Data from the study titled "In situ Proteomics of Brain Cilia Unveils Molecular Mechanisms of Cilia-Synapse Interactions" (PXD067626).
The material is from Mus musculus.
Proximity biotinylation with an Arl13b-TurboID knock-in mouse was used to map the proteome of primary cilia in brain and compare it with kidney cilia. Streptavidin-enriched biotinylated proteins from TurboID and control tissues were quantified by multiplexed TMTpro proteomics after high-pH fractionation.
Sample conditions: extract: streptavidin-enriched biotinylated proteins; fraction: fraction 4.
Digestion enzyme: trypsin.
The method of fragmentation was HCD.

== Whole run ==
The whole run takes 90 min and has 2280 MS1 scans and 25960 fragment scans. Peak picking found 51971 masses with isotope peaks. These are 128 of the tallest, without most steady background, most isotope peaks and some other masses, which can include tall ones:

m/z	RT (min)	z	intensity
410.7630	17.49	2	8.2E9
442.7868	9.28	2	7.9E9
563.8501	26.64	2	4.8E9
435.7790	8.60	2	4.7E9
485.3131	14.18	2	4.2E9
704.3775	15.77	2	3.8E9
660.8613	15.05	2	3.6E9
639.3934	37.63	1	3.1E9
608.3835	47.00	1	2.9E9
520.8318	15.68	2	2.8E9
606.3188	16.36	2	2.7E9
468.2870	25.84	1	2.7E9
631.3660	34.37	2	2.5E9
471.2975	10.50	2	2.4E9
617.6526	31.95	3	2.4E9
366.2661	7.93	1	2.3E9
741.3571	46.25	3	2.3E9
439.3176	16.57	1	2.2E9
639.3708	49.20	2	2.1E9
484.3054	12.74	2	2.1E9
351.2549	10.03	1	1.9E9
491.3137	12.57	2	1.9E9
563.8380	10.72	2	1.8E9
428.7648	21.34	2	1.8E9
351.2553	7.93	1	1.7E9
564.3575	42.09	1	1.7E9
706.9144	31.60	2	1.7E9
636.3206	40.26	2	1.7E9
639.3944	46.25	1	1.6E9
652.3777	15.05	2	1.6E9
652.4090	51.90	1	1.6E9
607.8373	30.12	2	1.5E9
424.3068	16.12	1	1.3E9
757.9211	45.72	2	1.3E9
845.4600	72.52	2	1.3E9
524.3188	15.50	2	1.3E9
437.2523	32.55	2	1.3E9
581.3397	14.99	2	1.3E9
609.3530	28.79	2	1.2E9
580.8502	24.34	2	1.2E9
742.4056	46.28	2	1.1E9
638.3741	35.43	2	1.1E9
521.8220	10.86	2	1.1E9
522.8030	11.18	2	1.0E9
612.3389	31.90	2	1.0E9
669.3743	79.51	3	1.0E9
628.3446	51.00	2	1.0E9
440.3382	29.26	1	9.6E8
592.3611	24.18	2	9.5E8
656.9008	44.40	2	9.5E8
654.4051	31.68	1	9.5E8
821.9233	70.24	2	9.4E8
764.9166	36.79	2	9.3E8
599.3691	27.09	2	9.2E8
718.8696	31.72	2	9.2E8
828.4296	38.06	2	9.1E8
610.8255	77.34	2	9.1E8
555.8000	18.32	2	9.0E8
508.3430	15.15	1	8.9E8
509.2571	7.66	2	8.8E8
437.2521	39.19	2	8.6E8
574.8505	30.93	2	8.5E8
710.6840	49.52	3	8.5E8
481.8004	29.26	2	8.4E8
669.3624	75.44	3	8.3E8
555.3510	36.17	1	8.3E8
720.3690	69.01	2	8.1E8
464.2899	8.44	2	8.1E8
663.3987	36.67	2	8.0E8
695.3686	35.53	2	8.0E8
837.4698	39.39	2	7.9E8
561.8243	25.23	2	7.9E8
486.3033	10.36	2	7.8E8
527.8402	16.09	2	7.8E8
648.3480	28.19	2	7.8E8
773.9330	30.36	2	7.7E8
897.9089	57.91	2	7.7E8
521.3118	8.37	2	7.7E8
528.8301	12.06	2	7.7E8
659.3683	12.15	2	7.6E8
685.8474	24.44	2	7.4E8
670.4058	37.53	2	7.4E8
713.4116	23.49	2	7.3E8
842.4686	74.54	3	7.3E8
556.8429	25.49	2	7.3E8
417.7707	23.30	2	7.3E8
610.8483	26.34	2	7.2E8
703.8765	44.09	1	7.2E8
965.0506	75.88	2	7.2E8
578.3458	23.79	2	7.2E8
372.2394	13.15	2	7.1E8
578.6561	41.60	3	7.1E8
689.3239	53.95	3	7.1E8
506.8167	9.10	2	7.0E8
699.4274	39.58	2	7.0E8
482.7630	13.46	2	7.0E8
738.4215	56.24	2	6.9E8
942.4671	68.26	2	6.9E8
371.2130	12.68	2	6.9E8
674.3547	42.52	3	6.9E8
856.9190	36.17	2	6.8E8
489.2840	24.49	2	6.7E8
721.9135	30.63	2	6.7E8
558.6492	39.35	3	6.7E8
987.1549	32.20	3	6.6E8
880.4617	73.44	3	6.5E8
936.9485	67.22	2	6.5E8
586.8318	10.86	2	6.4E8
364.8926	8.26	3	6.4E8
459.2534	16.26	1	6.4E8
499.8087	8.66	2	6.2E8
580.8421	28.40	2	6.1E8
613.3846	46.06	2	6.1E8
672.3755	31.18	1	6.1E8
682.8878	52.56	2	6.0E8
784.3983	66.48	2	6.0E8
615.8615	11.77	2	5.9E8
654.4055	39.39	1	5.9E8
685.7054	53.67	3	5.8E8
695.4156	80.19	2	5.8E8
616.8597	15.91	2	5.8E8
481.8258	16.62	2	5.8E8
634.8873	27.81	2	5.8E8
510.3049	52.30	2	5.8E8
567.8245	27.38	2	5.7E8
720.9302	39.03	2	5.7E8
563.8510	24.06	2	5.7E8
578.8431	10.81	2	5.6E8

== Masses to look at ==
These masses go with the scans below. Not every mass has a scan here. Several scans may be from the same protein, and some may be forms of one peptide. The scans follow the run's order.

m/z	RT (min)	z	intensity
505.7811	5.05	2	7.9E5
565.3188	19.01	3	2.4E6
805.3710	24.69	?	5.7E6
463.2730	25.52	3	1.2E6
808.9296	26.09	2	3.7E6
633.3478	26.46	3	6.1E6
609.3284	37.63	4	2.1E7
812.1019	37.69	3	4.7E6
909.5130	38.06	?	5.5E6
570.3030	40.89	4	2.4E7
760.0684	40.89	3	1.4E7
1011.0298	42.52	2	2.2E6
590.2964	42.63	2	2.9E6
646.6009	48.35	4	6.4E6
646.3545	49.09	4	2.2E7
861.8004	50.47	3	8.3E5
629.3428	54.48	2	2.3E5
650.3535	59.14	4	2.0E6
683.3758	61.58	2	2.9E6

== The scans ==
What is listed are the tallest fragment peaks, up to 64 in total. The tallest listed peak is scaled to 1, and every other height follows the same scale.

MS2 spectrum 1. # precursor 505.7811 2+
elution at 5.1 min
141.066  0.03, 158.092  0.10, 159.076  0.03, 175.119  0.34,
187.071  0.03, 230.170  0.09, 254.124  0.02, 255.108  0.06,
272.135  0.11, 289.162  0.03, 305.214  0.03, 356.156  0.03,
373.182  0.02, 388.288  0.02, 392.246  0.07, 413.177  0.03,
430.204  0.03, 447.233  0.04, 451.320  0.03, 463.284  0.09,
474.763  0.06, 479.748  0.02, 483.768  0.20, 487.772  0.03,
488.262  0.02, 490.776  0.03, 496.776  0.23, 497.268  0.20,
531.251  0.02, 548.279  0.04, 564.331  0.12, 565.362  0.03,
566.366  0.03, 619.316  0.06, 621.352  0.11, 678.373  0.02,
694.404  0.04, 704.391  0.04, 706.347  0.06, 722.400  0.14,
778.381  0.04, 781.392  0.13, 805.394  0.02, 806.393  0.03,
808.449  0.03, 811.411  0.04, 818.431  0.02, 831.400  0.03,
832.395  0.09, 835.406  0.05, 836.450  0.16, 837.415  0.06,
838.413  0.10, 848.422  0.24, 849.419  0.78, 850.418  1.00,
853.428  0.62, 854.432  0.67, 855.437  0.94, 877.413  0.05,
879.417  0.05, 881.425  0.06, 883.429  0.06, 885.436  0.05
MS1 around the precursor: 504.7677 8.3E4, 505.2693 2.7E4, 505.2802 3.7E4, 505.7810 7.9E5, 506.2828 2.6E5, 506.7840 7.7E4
Suggested sequence: (tmtpro)-SATGTNR
Probability: 99%
From: Protease 1 (P15636, Achromobacter lyticus), a common contaminant
Assigned peaks: 158.092 y(1)-17 | 175.119 y(1) | 272.135 y(2)-17 | 289.162 y(2) | 305.214 tag ion | 373.182 y(3)-17 | 392.246 b(1) | 430.204 y(4)-17 | 447.233 y(4) | 463.284 b(2) | 496.776 precursor-18^2 | 497.268 precursor-17^2 | 531.251 y(5)-17 | 548.279 y(5) | 564.331 b(3) | 619.316 y(6) | 621.352 b(4) | 694.404 a(5) | 704.391 b(5)-18 | 722.400 b(5) | 808.449 a(6) | 818.431 b(6)-18 | 836.450 b(6)

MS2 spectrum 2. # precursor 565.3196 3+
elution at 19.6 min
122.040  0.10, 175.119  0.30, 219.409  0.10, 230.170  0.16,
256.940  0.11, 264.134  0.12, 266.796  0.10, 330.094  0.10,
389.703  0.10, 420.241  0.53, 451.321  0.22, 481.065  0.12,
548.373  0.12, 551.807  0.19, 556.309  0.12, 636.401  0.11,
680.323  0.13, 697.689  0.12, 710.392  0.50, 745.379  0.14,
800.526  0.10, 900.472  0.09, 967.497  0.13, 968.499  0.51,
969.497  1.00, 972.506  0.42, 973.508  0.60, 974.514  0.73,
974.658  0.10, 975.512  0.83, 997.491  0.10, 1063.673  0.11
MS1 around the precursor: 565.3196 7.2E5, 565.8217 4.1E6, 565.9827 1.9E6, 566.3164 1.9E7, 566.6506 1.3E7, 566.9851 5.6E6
Suggested sequence: unknown

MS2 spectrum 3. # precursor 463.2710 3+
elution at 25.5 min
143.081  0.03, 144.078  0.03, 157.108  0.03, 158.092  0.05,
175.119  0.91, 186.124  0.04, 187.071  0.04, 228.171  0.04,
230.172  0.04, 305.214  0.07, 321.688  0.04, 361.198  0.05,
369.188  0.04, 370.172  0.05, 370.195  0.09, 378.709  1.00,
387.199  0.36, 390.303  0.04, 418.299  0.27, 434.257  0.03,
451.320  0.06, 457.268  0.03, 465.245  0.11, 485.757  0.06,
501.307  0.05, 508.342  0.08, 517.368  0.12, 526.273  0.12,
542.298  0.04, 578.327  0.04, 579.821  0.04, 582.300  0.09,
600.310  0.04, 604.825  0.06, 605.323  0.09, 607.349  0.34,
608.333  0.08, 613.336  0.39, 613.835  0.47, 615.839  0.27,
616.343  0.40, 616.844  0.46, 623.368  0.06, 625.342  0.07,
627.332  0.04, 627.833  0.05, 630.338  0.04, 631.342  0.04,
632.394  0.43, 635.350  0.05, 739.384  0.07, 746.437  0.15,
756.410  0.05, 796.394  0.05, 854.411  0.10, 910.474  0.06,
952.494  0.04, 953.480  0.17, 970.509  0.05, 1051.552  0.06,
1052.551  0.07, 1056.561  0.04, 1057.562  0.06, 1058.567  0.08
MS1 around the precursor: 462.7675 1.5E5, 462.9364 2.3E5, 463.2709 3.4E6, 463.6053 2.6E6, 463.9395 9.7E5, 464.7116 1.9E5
Suggested sequence: (tmtpro)-IVDNVRPDR
Probability: 99%
From: Probable ATP-dependent RNA helicase DDX46 (Ddx46, Q569Z5)
Assigned peaks: 157.108 y(1)-18 | 158.092 y(1)-17 | 175.119 y(1) | 305.214 tag ion | 321.688 y(5)^2 | 369.188 y(3)-18 | 370.172 y(3)-17 | 370.195 y(6)-17^2 | 378.709 y(6)^2 | 387.199 y(3) | 390.303 a(1) | 418.299 b(1) | 457.268 precursor-18^3 | 485.757 y(8)^2 | 501.307 b(6)^2 | 517.368 b(2) | 526.273 y(4)-17 | 607.349 b(8)^2 | 625.342 y(5)-17 | 632.394 b(3) | 739.384 y(6)-17 | 746.437 b(4) | 756.410 y(6) | 854.411 y(7)-17 | 952.494 y(8)-18 | 953.480 y(8)-17 | 970.509 y(8)

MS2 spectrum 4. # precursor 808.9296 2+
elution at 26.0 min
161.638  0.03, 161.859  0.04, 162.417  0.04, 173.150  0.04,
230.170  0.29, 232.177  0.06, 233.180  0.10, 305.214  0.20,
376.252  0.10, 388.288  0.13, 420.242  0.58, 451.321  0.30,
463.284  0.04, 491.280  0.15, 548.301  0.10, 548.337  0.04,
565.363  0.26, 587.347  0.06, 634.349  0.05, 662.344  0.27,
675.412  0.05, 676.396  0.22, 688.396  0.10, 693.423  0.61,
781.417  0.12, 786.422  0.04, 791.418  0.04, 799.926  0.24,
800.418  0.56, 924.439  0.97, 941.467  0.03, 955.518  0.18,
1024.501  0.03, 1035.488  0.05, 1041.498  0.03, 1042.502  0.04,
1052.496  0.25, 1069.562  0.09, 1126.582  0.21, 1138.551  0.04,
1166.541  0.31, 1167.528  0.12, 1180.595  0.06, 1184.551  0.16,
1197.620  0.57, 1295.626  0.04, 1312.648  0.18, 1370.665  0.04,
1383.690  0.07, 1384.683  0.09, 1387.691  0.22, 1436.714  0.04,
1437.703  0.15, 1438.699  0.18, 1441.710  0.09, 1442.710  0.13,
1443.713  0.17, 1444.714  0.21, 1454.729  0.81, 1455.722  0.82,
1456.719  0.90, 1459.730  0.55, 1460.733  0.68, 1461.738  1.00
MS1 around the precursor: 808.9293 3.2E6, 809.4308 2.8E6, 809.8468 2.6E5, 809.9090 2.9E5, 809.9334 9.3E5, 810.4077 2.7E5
Suggested sequence: (tmtpro)-DAGNFDQNK(tmtpro)
Probability: 99%
From: Probable ATP-dependent RNA helicase DDX46 (Ddx46, Q569Z5)
Assigned peaks: 305.214 tag ion | 420.242 b(1) | 451.321 y(1) | 463.284 a(2) | 491.280 b(2) | 548.301 b(3) | 548.337 y(2)-17 | 565.363 y(2) | 634.349 a(4) | 662.344 b(4) | 675.412 y(3)-18 | 676.396 y(3)-17 | 693.423 y(3) | 791.418 y(4)-17 | 799.926 precursor-18^2 | 800.418 precursor-17^2 | 924.439 b(6) | 955.518 y(5) | 1024.501 a(7) | 1052.496 b(7) | 1069.562 y(6) | 1126.582 y(7) | 1138.551 a(8) | 1166.541 b(8) | 1180.595 y(8)-17 | 1197.620 y(8)

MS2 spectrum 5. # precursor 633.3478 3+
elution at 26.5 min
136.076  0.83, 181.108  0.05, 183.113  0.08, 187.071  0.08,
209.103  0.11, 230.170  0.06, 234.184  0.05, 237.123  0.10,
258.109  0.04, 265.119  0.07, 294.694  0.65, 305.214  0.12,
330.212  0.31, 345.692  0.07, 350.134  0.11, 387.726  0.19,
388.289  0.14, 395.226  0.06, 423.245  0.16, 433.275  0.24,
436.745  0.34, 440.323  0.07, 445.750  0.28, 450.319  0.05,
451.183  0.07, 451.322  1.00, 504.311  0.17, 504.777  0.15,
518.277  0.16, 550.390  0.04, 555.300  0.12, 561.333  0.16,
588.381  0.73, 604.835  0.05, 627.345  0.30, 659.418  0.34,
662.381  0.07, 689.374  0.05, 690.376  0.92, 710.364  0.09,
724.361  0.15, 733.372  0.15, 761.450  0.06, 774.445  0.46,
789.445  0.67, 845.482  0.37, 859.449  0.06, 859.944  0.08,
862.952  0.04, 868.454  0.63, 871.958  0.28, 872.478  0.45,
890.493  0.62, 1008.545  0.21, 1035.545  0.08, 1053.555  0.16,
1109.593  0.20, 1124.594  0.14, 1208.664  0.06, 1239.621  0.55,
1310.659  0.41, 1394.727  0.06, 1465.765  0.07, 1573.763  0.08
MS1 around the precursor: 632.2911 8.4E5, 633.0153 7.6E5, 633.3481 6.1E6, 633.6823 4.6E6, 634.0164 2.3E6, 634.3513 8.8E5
Suggested sequence: (tmtpro)-QAGEVTYADAHK(tmtpro)
Probability: 99%
From: Serine/arginine-rich splicing factor 4 (Srsf4, Q8VE97) (or a close relative)
Assigned peaks: 136.076 imm Y | 181.108 int. AH-28 | 187.071 int. GE | 209.103 int. AH | 237.123 int. TY-28 | 258.109 int. AGE | 265.119 int. TY | 294.694 y(2)^2 | 305.214 tag ion | 330.212 y(3)^2 | 350.134 int. YAD | 387.726 y(4)^2 | 423.245 y(5)^2 | 433.275 b(1) | 451.183 int. TYAD | 451.322 y(1) | 504.311 b(2) | 504.777 y(6)^2 | 555.300 y(7)^2 | 561.333 b(3) | 588.381 y(2) | 604.835 y(8)^2 | 627.345 precursor-18^3 | 659.418 y(3) | 662.381 a(4) | 690.376 b(4) | 724.361 b(11)^2 | 761.450 a(5) | 774.445 y(4) | 789.445 b(5) | 845.482 y(5) | 872.478 b(6)-18 | 890.493 b(6) | 1008.545 y(6) | 1035.545 b(7)-18 | 1053.555 b(7) | 1109.593 y(7) | 1124.594 b(8) | 1208.664 y(8) | 1239.621 b(9) | 1310.659 b(10) | 1394.727 y(10) | 1465.765 y(11)

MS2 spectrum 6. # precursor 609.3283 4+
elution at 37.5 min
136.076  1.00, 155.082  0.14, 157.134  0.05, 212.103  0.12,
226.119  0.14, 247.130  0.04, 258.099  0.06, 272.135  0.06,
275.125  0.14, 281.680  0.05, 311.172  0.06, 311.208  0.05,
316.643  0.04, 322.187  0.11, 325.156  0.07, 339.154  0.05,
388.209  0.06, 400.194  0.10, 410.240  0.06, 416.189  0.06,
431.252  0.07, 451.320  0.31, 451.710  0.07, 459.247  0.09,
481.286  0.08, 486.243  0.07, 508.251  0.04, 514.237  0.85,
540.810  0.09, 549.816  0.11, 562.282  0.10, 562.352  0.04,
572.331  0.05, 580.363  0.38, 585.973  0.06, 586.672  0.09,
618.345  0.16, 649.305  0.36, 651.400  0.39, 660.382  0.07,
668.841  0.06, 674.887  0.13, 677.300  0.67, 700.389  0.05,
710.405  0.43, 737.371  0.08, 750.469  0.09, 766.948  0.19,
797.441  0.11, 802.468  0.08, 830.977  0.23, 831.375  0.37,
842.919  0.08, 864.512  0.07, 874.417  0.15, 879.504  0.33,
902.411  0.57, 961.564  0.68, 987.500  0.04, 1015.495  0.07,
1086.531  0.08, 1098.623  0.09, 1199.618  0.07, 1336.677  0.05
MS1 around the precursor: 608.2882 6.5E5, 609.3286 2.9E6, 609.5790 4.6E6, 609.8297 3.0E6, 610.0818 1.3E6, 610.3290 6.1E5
Suggested sequence: RDQNYPGAIAIHHPNVAEK(tmtpro)
Probability: 99%
From: Protease 1 (P15636, Achromobacter lyticus), a common contaminant
Assigned peaks: 136.076 imm Y | 155.082 int. PG | 212.103 int. PN | 226.119 int. PGA | 247.130 int. HH-28 | 272.135 b(2) | 275.125 int. HH | 281.680 y(2)-18^2 | 311.172 int. PNV | 322.187 int. AIH | 339.154 b(5)^2 | 388.209 int. IHH | 400.194 b(3) | 410.240 int. PGAIA | 416.189 b(7)^2 | 451.320 y(1) | 451.710 b(8)^2 | 459.247 int. AIHH | 481.286 y(6)^2 | 486.243 a(4) | 508.251 b(9)^2 | 514.237 b(4) | 540.810 y(7)-18^2 | 549.816 y(7)^2 | 562.282 b(15)^3 | 562.352 y(2)-18 | 580.363 y(2) | 586.672 y(14)^3 | 618.345 y(8)^2 | 649.305 a(5) | 651.400 y(3) | 668.841 b(12)^2 | 674.887 y(9)^2 | 677.300 b(5) | 710.405 y(10)^2 | 737.371 b(13)^2 | 750.469 y(4) | 766.948 y(11)^2 | 802.468 y(12)^2 | 830.977 y(13)^2 | 831.375 b(7) | 842.919 b(15)^2 | 864.512 y(5) | 874.417 a(8) | 879.504 y(14)^2 | 902.411 b(8) | 961.564 y(6) | 987.500 a(9) | 1015.495 b(9) | 1086.531 b(10) | 1098.623 y(7) | 1199.618 b(11) | 1336.677 b(12)

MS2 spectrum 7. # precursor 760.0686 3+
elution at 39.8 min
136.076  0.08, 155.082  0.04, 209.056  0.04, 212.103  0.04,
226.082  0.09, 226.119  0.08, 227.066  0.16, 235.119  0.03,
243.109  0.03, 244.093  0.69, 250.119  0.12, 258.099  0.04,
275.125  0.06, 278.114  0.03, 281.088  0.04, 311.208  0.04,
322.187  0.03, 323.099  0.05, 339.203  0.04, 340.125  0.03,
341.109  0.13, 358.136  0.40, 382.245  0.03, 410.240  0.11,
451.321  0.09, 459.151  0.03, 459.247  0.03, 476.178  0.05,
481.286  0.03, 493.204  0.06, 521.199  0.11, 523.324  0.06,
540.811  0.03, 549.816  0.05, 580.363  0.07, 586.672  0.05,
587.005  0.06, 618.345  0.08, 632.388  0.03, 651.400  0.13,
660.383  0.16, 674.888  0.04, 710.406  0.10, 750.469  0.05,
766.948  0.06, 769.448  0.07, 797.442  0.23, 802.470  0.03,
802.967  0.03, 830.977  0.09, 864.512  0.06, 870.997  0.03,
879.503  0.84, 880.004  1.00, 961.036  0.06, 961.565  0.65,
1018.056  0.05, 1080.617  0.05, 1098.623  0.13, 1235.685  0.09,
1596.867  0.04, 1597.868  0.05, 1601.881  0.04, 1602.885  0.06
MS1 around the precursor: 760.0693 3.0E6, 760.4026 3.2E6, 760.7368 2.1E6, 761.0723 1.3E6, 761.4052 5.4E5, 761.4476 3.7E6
Relative to scan 6, the neutral mass is about 156.10 Da lighter. The peaks in common include that scan's y(7)^2, y(8)^2, y(9)^2, y(10)^2, y(11)^2, y(12)^2, y(13)^2 and y(14)^2. Moved by the same mass: scan 6's b(3) to 244.093 (b(2) here), b(4) to 358.136 (b(3) here), b(5) to 521.199 (b(4) here).
Suggested sequence: DQNYPGAIAIHHPNVAEK(tmtpro)
Probability: 99%
From: Protease 1 (P15636, Achromobacter lyticus), a common contaminant
Assigned peaks: 136.076 imm Y | 155.082 int. PG | 212.103 int. PN | 226.082 b(2)-18 | 226.119 int. PGA | 227.066 b(2)-17 | 235.119 int. HP | 243.109 int. QN | 244.093 b(2) | 250.119 int. NY-28 | 275.125 int. HH | 278.114 int. NY | 322.187 int. AIH | 339.203 int. PGAI | 340.125 b(3)-18 | 341.109 b(3)-17 | 358.136 b(3) | 410.240 int. PGAIA | 451.321 y(1) | 459.247 int. AIHH | 481.286 y(6)^2 | 493.204 a(4) | 521.199 b(4) | 523.324 int. PGAIAI | 540.811 y(7)-18^2 | 549.816 y(7)^2 | 580.363 y(2) | 618.345 y(8)^2 | 651.400 y(3) | 674.888 y(9)^2 | 710.406 y(10)^2 | 750.469 y(4) | 766.948 y(11)^2 | 802.470 y(12)^2 | 802.967 y(12)^2+i | 830.977 y(13)^2 | 864.512 y(5) | 870.997 y(14)-17^2 | 879.503 y(14)^2 | 880.004 y(14)^2+i | 961.036 y(15)^2 | 961.565 y(6) | 1018.056 y(16)^2 | 1080.617 y(7)-18 | 1098.623 y(7) | 1235.685 y(8)

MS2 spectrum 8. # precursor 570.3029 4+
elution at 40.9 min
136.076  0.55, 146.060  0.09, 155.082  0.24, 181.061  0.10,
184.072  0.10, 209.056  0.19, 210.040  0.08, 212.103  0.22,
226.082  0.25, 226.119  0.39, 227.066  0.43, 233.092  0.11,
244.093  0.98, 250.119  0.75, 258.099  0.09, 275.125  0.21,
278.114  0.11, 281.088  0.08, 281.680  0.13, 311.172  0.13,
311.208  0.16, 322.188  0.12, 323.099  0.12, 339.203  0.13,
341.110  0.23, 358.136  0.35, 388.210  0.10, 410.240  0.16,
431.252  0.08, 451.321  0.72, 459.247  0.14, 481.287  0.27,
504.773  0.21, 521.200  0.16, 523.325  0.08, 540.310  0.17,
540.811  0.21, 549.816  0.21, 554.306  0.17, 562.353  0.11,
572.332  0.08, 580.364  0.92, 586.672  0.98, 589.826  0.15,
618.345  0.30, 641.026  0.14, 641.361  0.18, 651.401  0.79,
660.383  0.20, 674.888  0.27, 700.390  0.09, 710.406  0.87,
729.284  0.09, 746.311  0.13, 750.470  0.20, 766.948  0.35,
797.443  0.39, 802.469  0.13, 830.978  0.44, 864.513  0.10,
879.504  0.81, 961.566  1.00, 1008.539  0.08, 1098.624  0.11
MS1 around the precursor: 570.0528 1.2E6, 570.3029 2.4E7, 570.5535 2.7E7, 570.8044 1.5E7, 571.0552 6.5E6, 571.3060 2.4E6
Same neutral mass as scan 7, in a different charge state. The peaks in common include that scan's y(7)^2, y(8)^2, y(9)^2, y(10)^2, y(11)^2, y(12)^2, y(13)^2 and y(14)^2.
Suggested sequence: DQNYPGAIAIHHPNVAEK(tmtpro)
Probability: 99%
From: Protease 1 (P15636, Achromobacter lyticus), a common contaminant
Assigned peaks: 136.076 imm Y | 155.082 int. PG | 212.103 int. PN | 226.082 b(2)-18 | 226.119 int. PGA | 227.066 b(2)-17 | 244.093 b(2) | 250.119 int. NY-28 | 275.125 int. HH | 278.114 int. NY | 281.680 y(2)-18^2 | 311.172 int. PNV | 322.188 int. AIH | 339.203 int. PGAI | 341.110 b(3)-17 | 358.136 b(3) | 388.210 int. IHH | 410.240 int. PGAIA | 451.321 y(1) | 459.247 int. AIHH | 481.287 y(6)^2 | 521.200 b(4) | 523.325 int. PGAIAI | 540.811 y(7)-18^2 | 549.816 y(7)^2 | 562.353 y(2)-18 | 580.364 y(2) | 586.672 y(14)^3 | 618.345 y(8)^2 | 641.026 y(15)^3 | 641.361 y(15)^3+i | 651.401 y(3) | 674.888 y(9)^2 | 710.406 y(10)^2 | 729.284 b(7)-17 | 746.311 b(7) | 750.470 y(4) | 766.948 y(11)^2 | 802.469 y(12)^2 | 830.978 y(13)^2 | 864.513 y(5) | 879.504 y(14)^2 | 961.566 y(6) | 1098.624 y(7)

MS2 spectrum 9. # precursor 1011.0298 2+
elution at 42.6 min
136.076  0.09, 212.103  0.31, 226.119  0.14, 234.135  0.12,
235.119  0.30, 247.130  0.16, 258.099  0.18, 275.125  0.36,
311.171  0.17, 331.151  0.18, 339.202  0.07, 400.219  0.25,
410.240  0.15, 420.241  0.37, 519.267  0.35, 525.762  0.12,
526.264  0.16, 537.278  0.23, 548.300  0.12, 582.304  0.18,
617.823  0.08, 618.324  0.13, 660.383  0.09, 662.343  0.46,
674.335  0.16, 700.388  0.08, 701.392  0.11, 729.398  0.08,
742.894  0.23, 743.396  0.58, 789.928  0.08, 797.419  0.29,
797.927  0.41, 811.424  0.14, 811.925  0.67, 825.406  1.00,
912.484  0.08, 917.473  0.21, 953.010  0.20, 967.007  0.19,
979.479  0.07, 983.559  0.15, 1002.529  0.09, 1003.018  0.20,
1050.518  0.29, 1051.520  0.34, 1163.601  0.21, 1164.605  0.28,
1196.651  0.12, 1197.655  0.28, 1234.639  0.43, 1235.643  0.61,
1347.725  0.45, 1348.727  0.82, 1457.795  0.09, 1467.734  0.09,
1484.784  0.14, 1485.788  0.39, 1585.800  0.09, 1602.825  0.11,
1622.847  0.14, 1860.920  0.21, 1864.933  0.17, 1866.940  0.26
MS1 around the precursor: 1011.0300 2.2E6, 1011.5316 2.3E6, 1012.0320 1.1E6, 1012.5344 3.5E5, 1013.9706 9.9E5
Suggested sequence: (tmtpro)-DQNYPGAIAIHHPNVA
Probability: 99%
From: Protease 1 (P15636, Achromobacter lyticus), a common contaminant
Assigned peaks: 136.076 imm Y | 226.119 int. PGA | 311.171 int. PNV | 339.202 int. PGAI | 400.219 y(4) | 410.240 int. PGAIA | 420.241 b(1) | 537.278 y(5) | 548.300 b(2) | 662.343 b(3) | 674.335 y(6) | 742.894 b(11)^2 | 811.424 b(12)^2 | 825.406 b(4) | 979.479 b(6) | 1050.518 b(7) | 1051.520 b(7)+i | 1163.601 b(8) | 1164.605 b(8)+i | 1196.651 y(12) | 1234.639 b(9) | 1235.643 b(9)+i | 1347.725 b(10) | 1484.784 b(11)

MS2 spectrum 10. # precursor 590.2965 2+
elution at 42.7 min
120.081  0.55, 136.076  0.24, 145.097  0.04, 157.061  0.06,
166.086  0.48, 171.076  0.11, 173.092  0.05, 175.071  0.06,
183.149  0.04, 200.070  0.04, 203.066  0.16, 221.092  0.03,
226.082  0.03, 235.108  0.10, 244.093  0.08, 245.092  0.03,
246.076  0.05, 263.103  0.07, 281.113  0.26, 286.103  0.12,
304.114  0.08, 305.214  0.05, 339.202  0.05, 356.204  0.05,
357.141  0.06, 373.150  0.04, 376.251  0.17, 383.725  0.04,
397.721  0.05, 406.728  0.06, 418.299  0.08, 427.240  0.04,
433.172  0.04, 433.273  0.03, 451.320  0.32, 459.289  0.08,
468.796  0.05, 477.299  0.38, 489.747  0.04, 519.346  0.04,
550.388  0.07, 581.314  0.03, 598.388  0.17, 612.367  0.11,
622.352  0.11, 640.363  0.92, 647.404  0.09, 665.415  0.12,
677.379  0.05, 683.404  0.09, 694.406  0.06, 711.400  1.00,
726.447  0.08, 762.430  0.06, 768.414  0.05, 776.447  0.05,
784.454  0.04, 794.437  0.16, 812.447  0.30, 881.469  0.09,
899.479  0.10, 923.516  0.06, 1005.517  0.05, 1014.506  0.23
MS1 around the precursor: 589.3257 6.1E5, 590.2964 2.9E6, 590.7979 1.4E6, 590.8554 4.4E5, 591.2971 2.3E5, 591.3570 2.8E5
Suggested sequence: (tmtpro)-ATYATSDF
Probability: 99%
From: Protease 1 (P15636, Achromobacter lyticus), a common contaminant
Assigned peaks: 120.081 imm F | 136.076 imm Y | 145.097 int. AT-28 | 166.086 y(1) | 173.092 int. AT | 175.071 int. SD-28 | 203.066 int. SD | 235.108 int. YA | 263.103 y(2)-18 | 281.113 y(2) | 286.103 int. TSD-18 | 304.114 int. TSD | 305.214 tag ion | 376.251 b(1) | 459.289 b(2)-18 | 477.299 b(2) | 612.367 a(3) | 622.352 b(3)-18 | 640.363 b(3) | 683.404 a(4) | 711.400 b(4) | 784.454 a(5) | 794.437 b(5)-18 | 812.447 b(5) | 881.469 b(6)-18 | 899.479 b(6) | 1014.506 b(7)

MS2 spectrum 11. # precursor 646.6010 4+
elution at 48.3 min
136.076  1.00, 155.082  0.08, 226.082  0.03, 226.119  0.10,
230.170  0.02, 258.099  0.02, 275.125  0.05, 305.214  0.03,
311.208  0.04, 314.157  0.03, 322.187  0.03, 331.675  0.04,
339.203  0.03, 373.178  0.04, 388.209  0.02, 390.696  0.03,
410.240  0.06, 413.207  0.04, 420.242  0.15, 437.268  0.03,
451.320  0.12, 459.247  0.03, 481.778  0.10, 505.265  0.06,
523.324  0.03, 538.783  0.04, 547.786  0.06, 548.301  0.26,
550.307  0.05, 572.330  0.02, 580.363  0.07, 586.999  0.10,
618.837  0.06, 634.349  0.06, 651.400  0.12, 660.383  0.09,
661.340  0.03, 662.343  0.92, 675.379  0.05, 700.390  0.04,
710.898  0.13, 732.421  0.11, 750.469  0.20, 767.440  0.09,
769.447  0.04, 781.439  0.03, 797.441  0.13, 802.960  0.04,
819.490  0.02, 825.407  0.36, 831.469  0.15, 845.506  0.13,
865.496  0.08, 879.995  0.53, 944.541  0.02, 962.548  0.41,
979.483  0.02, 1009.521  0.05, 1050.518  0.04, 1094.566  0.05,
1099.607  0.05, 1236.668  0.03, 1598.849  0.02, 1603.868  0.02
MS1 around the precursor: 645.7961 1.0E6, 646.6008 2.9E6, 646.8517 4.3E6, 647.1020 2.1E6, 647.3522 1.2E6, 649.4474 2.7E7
Relative to scan 7, this peptide measures about 305.19 Da heavier. Recurring here: scan 7's y(1), y(2), y(3) and y(4).
Suggested sequence: (tmtpro)-DQNYPGAIAIHHPN(deam)VAEK(tmtpro)
Probability: 99%
From: Protease 1 (P15636, Achromobacter lyticus), a common contaminant
Assigned peaks: 136.076 imm Y | 155.082 int. PG | 226.119 int. PGA | 275.125 int. HH | 305.214 tag ion | 322.187 int. AIH | 339.203 int. PGAI | 388.209 int. IHH | 410.240 int. PGAIA | 420.242 b(1) | 451.320 y(1) | 459.247 int. AIHH | 481.778 y(6)^2 | 523.324 int. PGAIAI | 548.301 b(2) | 550.307 y(7)^2 | 580.363 y(2) | 586.999 y(14)^3 | 618.837 y(8)^2 | 634.349 a(3) | 651.400 y(3) | 662.343 b(3) | 675.379 y(9)^2 | 710.898 y(10)^2 | 750.469 y(4) | 767.440 y(11)^2 | 802.960 y(12)^2 | 825.407 b(4) | 831.469 y(13)^2 | 865.496 y(5) | 879.995 y(14)^2 | 944.541 y(6)-18 | 962.548 y(6) | 979.483 b(6) | 1050.518 b(7) | 1099.607 y(7) | 1236.668 y(8)

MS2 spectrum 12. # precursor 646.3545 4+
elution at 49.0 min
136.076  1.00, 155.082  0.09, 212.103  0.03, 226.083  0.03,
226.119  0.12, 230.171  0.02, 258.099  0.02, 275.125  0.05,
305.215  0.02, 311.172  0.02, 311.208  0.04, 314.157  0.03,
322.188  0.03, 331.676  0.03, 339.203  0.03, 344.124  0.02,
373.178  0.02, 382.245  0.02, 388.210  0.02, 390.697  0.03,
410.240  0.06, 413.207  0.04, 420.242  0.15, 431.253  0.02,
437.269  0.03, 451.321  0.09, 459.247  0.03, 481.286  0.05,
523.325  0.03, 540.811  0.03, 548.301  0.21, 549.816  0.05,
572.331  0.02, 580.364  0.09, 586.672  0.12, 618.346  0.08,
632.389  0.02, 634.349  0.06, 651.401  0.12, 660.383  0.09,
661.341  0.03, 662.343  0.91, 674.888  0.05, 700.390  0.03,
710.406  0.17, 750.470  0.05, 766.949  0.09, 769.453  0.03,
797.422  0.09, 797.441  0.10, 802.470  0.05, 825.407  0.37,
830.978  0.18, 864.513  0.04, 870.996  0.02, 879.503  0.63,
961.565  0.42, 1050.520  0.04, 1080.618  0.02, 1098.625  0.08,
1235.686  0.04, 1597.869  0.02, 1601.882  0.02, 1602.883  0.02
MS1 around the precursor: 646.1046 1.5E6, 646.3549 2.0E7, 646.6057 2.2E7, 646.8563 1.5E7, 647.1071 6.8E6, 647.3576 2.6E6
Relative to scan 7, the neutral mass is about 304.20 Da heavier. The peaks in common include that scan's y(8), y(8)^2, y(9)^2, y(10)^2, y(11)^2, y(12)^2, y(13)^2 and y(14)^2. Moved by the same mass: that scan's b(2) to 548.301, b(3) to 662.343, b(4) to 825.407.
Suggested sequence: (tmtpro)-DQNYPGAIAIHHPNVAEK(tmtpro)
Probability: 99%
From: Protease 1 (P15636, Achromobacter lyticus), a common contaminant
Assigned peaks: 136.076 imm Y | 155.082 int. PG | 212.103 int. PN | 226.119 int. PGA | 275.125 int. HH | 305.215 tag ion | 311.172 int. PNV | 322.188 int. AIH | 339.203 int. PGAI | 388.210 int. IHH | 410.240 int. PGAIA | 420.242 b(1) | 451.321 y(1) | 459.247 int. AIHH | 481.286 y(6)^2 | 523.325 int. PGAIAI | 540.811 y(7)-18^2 | 548.301 b(2) | 549.816 y(7)^2 | 580.364 y(2) | 586.672 y(14)^3 | 618.346 y(8)^2 | 634.349 a(3) | 651.401 y(3) | 662.343 b(3) | 674.888 y(9)^2 | 710.406 y(10)^2 | 750.470 y(4) | 766.949 y(11)^2 | 802.470 y(12)^2 | 825.407 b(4) | 830.978 y(13)^2 | 864.513 y(5) | 870.996 y(14)-17^2 | 879.503 y(14)^2 | 961.565 y(6) | 1050.520 b(7) | 1080.618 y(7)-18 | 1098.625 y(7) | 1235.686 y(8)

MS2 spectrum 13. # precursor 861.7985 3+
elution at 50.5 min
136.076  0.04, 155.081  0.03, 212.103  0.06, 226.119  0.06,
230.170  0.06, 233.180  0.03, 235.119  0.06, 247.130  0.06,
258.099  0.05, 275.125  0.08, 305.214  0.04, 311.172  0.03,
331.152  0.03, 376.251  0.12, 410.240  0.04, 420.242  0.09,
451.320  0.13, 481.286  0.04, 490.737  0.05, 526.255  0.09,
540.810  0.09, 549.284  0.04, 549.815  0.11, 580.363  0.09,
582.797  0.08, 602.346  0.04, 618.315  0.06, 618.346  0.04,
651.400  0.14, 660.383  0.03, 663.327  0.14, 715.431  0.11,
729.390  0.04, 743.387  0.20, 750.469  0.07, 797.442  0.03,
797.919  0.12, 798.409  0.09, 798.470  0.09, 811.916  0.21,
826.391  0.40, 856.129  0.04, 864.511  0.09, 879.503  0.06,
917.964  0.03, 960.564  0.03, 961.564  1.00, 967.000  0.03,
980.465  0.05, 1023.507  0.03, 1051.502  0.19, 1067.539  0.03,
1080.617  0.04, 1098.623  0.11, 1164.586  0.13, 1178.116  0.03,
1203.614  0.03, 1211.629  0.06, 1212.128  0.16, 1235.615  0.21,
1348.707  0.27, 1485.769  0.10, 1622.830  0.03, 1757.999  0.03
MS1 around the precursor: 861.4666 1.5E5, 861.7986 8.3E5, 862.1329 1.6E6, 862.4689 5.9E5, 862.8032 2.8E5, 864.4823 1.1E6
The same neutral mass as scan 11, at another charge, but 2 min later. A modification may sit on another residue here, which would move the fragments between the two sites. Recurring here: that scan's b(1), y(1), y(2), y(3) and y(4).
Suggested sequence: (tmtpro)-DQ(deam)NYPGAIAIHHPNVAEK(tmtpro)
Probability: 85%
Other contenders: (tmtpro)-DQN(deam)YPGAIAIHHPNVAEK(tmtpro) 10%
From: Protease 1 (P15636, Achromobacter lyticus), a common contaminant
Assigned peaks for the leading candidate: 136.076 imm Y | 155.081 int. PG | 212.103 int. PN | 226.119 int. PGA | 235.119 int. HP | 247.130 int. HH-28 | 275.125 int. HH | 305.214 tag ion | 311.172 int. PNV | 410.240 int. PGAIA | 420.242 b(1) | 451.320 y(1) | 481.286 y(6)^2 | 540.810 y(7)-18^2 | 549.284 b(2) | 549.815 y(7)^2 | 580.363 y(2) | 618.346 y(8)^2 | 651.400 y(3) | 663.327 b(3) | 743.387 b(11)^2 | 750.469 y(4) | 811.916 b(12)^2 | 826.391 b(4) | 856.129 precursor-17^3 | 864.511 y(5) | 879.503 y(14)^2 | 961.564 y(6) | 967.000 b(15)^2 | 980.465 b(6) | 1023.507 a(7) | 1051.502 b(7) | 1080.617 y(7)-18 | 1098.623 y(7) | 1164.586 b(8) | 1235.615 b(9) | 1348.707 b(10) | 1485.769 b(11) | 1622.830 b(12) | 1757.999 y(14)

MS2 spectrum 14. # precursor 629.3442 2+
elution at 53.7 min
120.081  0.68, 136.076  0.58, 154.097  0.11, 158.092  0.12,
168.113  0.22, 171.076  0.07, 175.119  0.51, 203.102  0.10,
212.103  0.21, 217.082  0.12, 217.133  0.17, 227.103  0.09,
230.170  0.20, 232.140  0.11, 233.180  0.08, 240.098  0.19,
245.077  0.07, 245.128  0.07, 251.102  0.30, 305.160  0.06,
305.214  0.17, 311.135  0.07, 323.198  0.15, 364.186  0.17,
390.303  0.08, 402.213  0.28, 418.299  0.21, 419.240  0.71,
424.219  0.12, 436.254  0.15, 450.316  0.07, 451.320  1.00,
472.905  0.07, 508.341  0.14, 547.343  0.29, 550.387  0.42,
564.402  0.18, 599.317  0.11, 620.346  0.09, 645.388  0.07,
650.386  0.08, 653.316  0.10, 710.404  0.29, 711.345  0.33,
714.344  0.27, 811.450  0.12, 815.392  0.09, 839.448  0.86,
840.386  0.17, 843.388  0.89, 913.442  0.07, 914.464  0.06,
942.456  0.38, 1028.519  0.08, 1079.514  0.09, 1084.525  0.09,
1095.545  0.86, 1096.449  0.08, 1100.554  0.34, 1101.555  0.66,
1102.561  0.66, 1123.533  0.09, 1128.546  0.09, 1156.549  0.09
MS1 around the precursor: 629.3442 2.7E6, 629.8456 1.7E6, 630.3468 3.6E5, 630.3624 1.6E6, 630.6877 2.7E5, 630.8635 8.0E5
Suggested sequence: (tmtpro)-IEYEPFR
Probability: 95%
From: Probable ATP-dependent RNA helicase DDX46 (Ddx46, Q569Z5)
Assigned peaks: 120.081 imm F | 136.076 imm Y | 158.092 y(1)-17 | 175.119 y(1) | 305.160 y(2)-17 | 305.214 tag ion | 390.303 a(1) | 402.213 y(3)-17 | 418.299 b(1) | 419.240 y(3) | 547.343 b(2) | 710.404 b(3) | 711.345 y(5) | 811.450 a(4) | 839.448 b(4) | 840.386 y(6)

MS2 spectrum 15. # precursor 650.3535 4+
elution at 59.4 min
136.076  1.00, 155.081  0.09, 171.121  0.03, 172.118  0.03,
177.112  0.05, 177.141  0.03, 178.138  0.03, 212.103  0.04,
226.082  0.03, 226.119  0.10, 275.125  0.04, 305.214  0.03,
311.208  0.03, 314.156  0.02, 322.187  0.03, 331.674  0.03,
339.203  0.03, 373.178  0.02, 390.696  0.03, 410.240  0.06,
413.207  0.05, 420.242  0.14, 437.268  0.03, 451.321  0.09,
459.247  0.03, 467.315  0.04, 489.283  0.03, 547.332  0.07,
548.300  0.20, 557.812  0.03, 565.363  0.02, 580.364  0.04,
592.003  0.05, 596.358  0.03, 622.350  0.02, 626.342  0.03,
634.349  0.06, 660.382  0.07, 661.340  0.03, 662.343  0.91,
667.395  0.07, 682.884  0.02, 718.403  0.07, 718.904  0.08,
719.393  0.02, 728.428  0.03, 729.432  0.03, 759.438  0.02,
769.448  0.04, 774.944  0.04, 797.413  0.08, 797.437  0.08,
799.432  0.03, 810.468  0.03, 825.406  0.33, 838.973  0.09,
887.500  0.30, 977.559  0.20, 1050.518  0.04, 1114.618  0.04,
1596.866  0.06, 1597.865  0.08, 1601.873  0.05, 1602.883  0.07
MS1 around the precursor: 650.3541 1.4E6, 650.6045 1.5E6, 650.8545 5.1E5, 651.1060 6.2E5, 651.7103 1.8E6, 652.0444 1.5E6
Suggested sequence: unidentified

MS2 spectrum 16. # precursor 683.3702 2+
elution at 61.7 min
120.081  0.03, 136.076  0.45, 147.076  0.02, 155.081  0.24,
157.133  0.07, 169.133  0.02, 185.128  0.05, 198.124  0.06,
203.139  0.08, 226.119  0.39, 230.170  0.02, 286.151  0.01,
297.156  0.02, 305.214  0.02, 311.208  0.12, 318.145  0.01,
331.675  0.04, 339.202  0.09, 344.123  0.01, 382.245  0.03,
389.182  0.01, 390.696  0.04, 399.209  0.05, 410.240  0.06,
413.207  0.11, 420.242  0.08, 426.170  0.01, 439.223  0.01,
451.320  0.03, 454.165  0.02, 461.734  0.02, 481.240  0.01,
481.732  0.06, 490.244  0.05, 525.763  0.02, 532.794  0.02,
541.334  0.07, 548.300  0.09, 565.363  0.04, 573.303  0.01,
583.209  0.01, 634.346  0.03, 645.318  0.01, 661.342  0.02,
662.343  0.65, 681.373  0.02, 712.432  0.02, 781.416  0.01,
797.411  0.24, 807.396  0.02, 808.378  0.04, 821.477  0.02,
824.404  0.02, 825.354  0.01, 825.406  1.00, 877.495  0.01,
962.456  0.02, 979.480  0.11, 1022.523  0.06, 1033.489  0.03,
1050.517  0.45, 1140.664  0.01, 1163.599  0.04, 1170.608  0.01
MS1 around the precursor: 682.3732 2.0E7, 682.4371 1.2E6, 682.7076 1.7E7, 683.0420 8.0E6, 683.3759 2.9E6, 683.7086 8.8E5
Against scan 9, this peptide measures about 655.32 Da lighter. Recurring here: that scan's b(1), b(2), b(3), b(4), b(6), b(7) and b(8). Shifted by that mass: scan 9's y(12) to 541.334 (y(6) here).
Suggested sequence: (tmtpro)-DQNYPGAIAI
Probability: 99%
From: Protease 1 (P15636, Achromobacter lyticus), a common contaminant
Assigned peaks: 136.076 imm Y | 155.081 int. PG | 185.128 y(2)-18 | 203.139 y(2) | 226.119 int. PGA | 305.214 tag ion | 318.145 int. YPG | 339.202 int. PGAI | 389.182 int. YPGA | 410.240 int. PGAIA | 420.242 b(1) | 541.334 y(6) | 548.300 b(2) | 634.346 a(3) | 645.318 b(3)-17 | 662.343 b(3) | 797.411 a(4) | 807.396 b(4)-18 | 808.378 b(4)-17 | 825.406 b(4) | 962.456 b(6)-17 | 979.480 b(6) | 1022.523 a(7) | 1033.489 b(7)-17 | 1050.517 b(7) | 1163.599 b(8)

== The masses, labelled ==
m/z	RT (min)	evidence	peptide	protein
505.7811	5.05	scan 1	(tmtpro)-SATGTNR	Protease 1 (P15636) of Achromobacter lyticus, a contaminant
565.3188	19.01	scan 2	unknown	-
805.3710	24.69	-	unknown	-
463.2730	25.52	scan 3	(tmtpro)-IVDNVRPDR	Ddx46
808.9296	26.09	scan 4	(tmtpro)-DAGNFDQNK(tmtpro)	Ddx46
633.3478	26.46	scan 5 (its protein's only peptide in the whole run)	(tmtpro)-QAGEVTYADAHK(tmtpro)	Srsf4 (or a close relative) (rests on one peptide)
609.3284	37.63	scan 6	RDQNYPGAIAIHHPNVAEK(tmtpro)	Protease 1 (P15636) of Achromobacter lyticus, a contaminant
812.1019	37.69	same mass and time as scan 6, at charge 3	RDQNYPGAIAIHHPNVAEK(tmtpro)	Protease 1 (P15636) of Achromobacter lyticus, a contaminant
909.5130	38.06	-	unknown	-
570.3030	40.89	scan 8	DQNYPGAIAIHHPNVAEK(tmtpro)	Protease 1 (P15636) of Achromobacter lyticus, a contaminant
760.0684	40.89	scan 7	DQNYPGAIAIHHPNVAEK(tmtpro)	Protease 1 (P15636) of Achromobacter lyticus, a contaminant
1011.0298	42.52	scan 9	(tmtpro)-DQNYPGAIAIHHPNVA	Protease 1 (P15636) of Achromobacter lyticus, a contaminant
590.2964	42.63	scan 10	(tmtpro)-ATYATSDF	Protease 1 (P15636) of Achromobacter lyticus, a contaminant
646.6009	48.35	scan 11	(tmtpro)-DQNYPGAIAIHHPN(deam)VAEK(tmtpro)	Protease 1 (P15636) of Achromobacter lyticus, a contaminant
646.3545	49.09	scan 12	(tmtpro)-DQNYPGAIAIHHPNVAEK(tmtpro)	Protease 1 (P15636) of Achromobacter lyticus, a contaminant
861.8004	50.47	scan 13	(tmtpro)-DQ(deam)NYPGAIAIHHPNVAEK(tmtpro) (site uncertain)	Protease 1 (P15636) of Achromobacter lyticus, a contaminant
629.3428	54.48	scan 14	(tmtpro)-IEYEPFR	Ddx46
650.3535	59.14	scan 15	unknown	-
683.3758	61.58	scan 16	(tmtpro)-DQNYPGAIAI	Protease 1 (P15636) of Achromobacter lyticus, a contaminant

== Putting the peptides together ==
- Scans 1, 6, 7, 8, 9, 10, 11, 12, 13 and 16: 6 peptides of Protease 1 (P15636, Achromobacter lyticus), a common contaminant. These scans cover residues 312-319, 342-360 and 422-428 of its 653 residues.
- Scans 3, 4 and 14: 3 peptides of Probable ATP-dependent RNA helicase DDX46 (Ddx46, Q569Z5). These scans cover residues 147-155, 326-332 and 546-554 of its 1032 residues.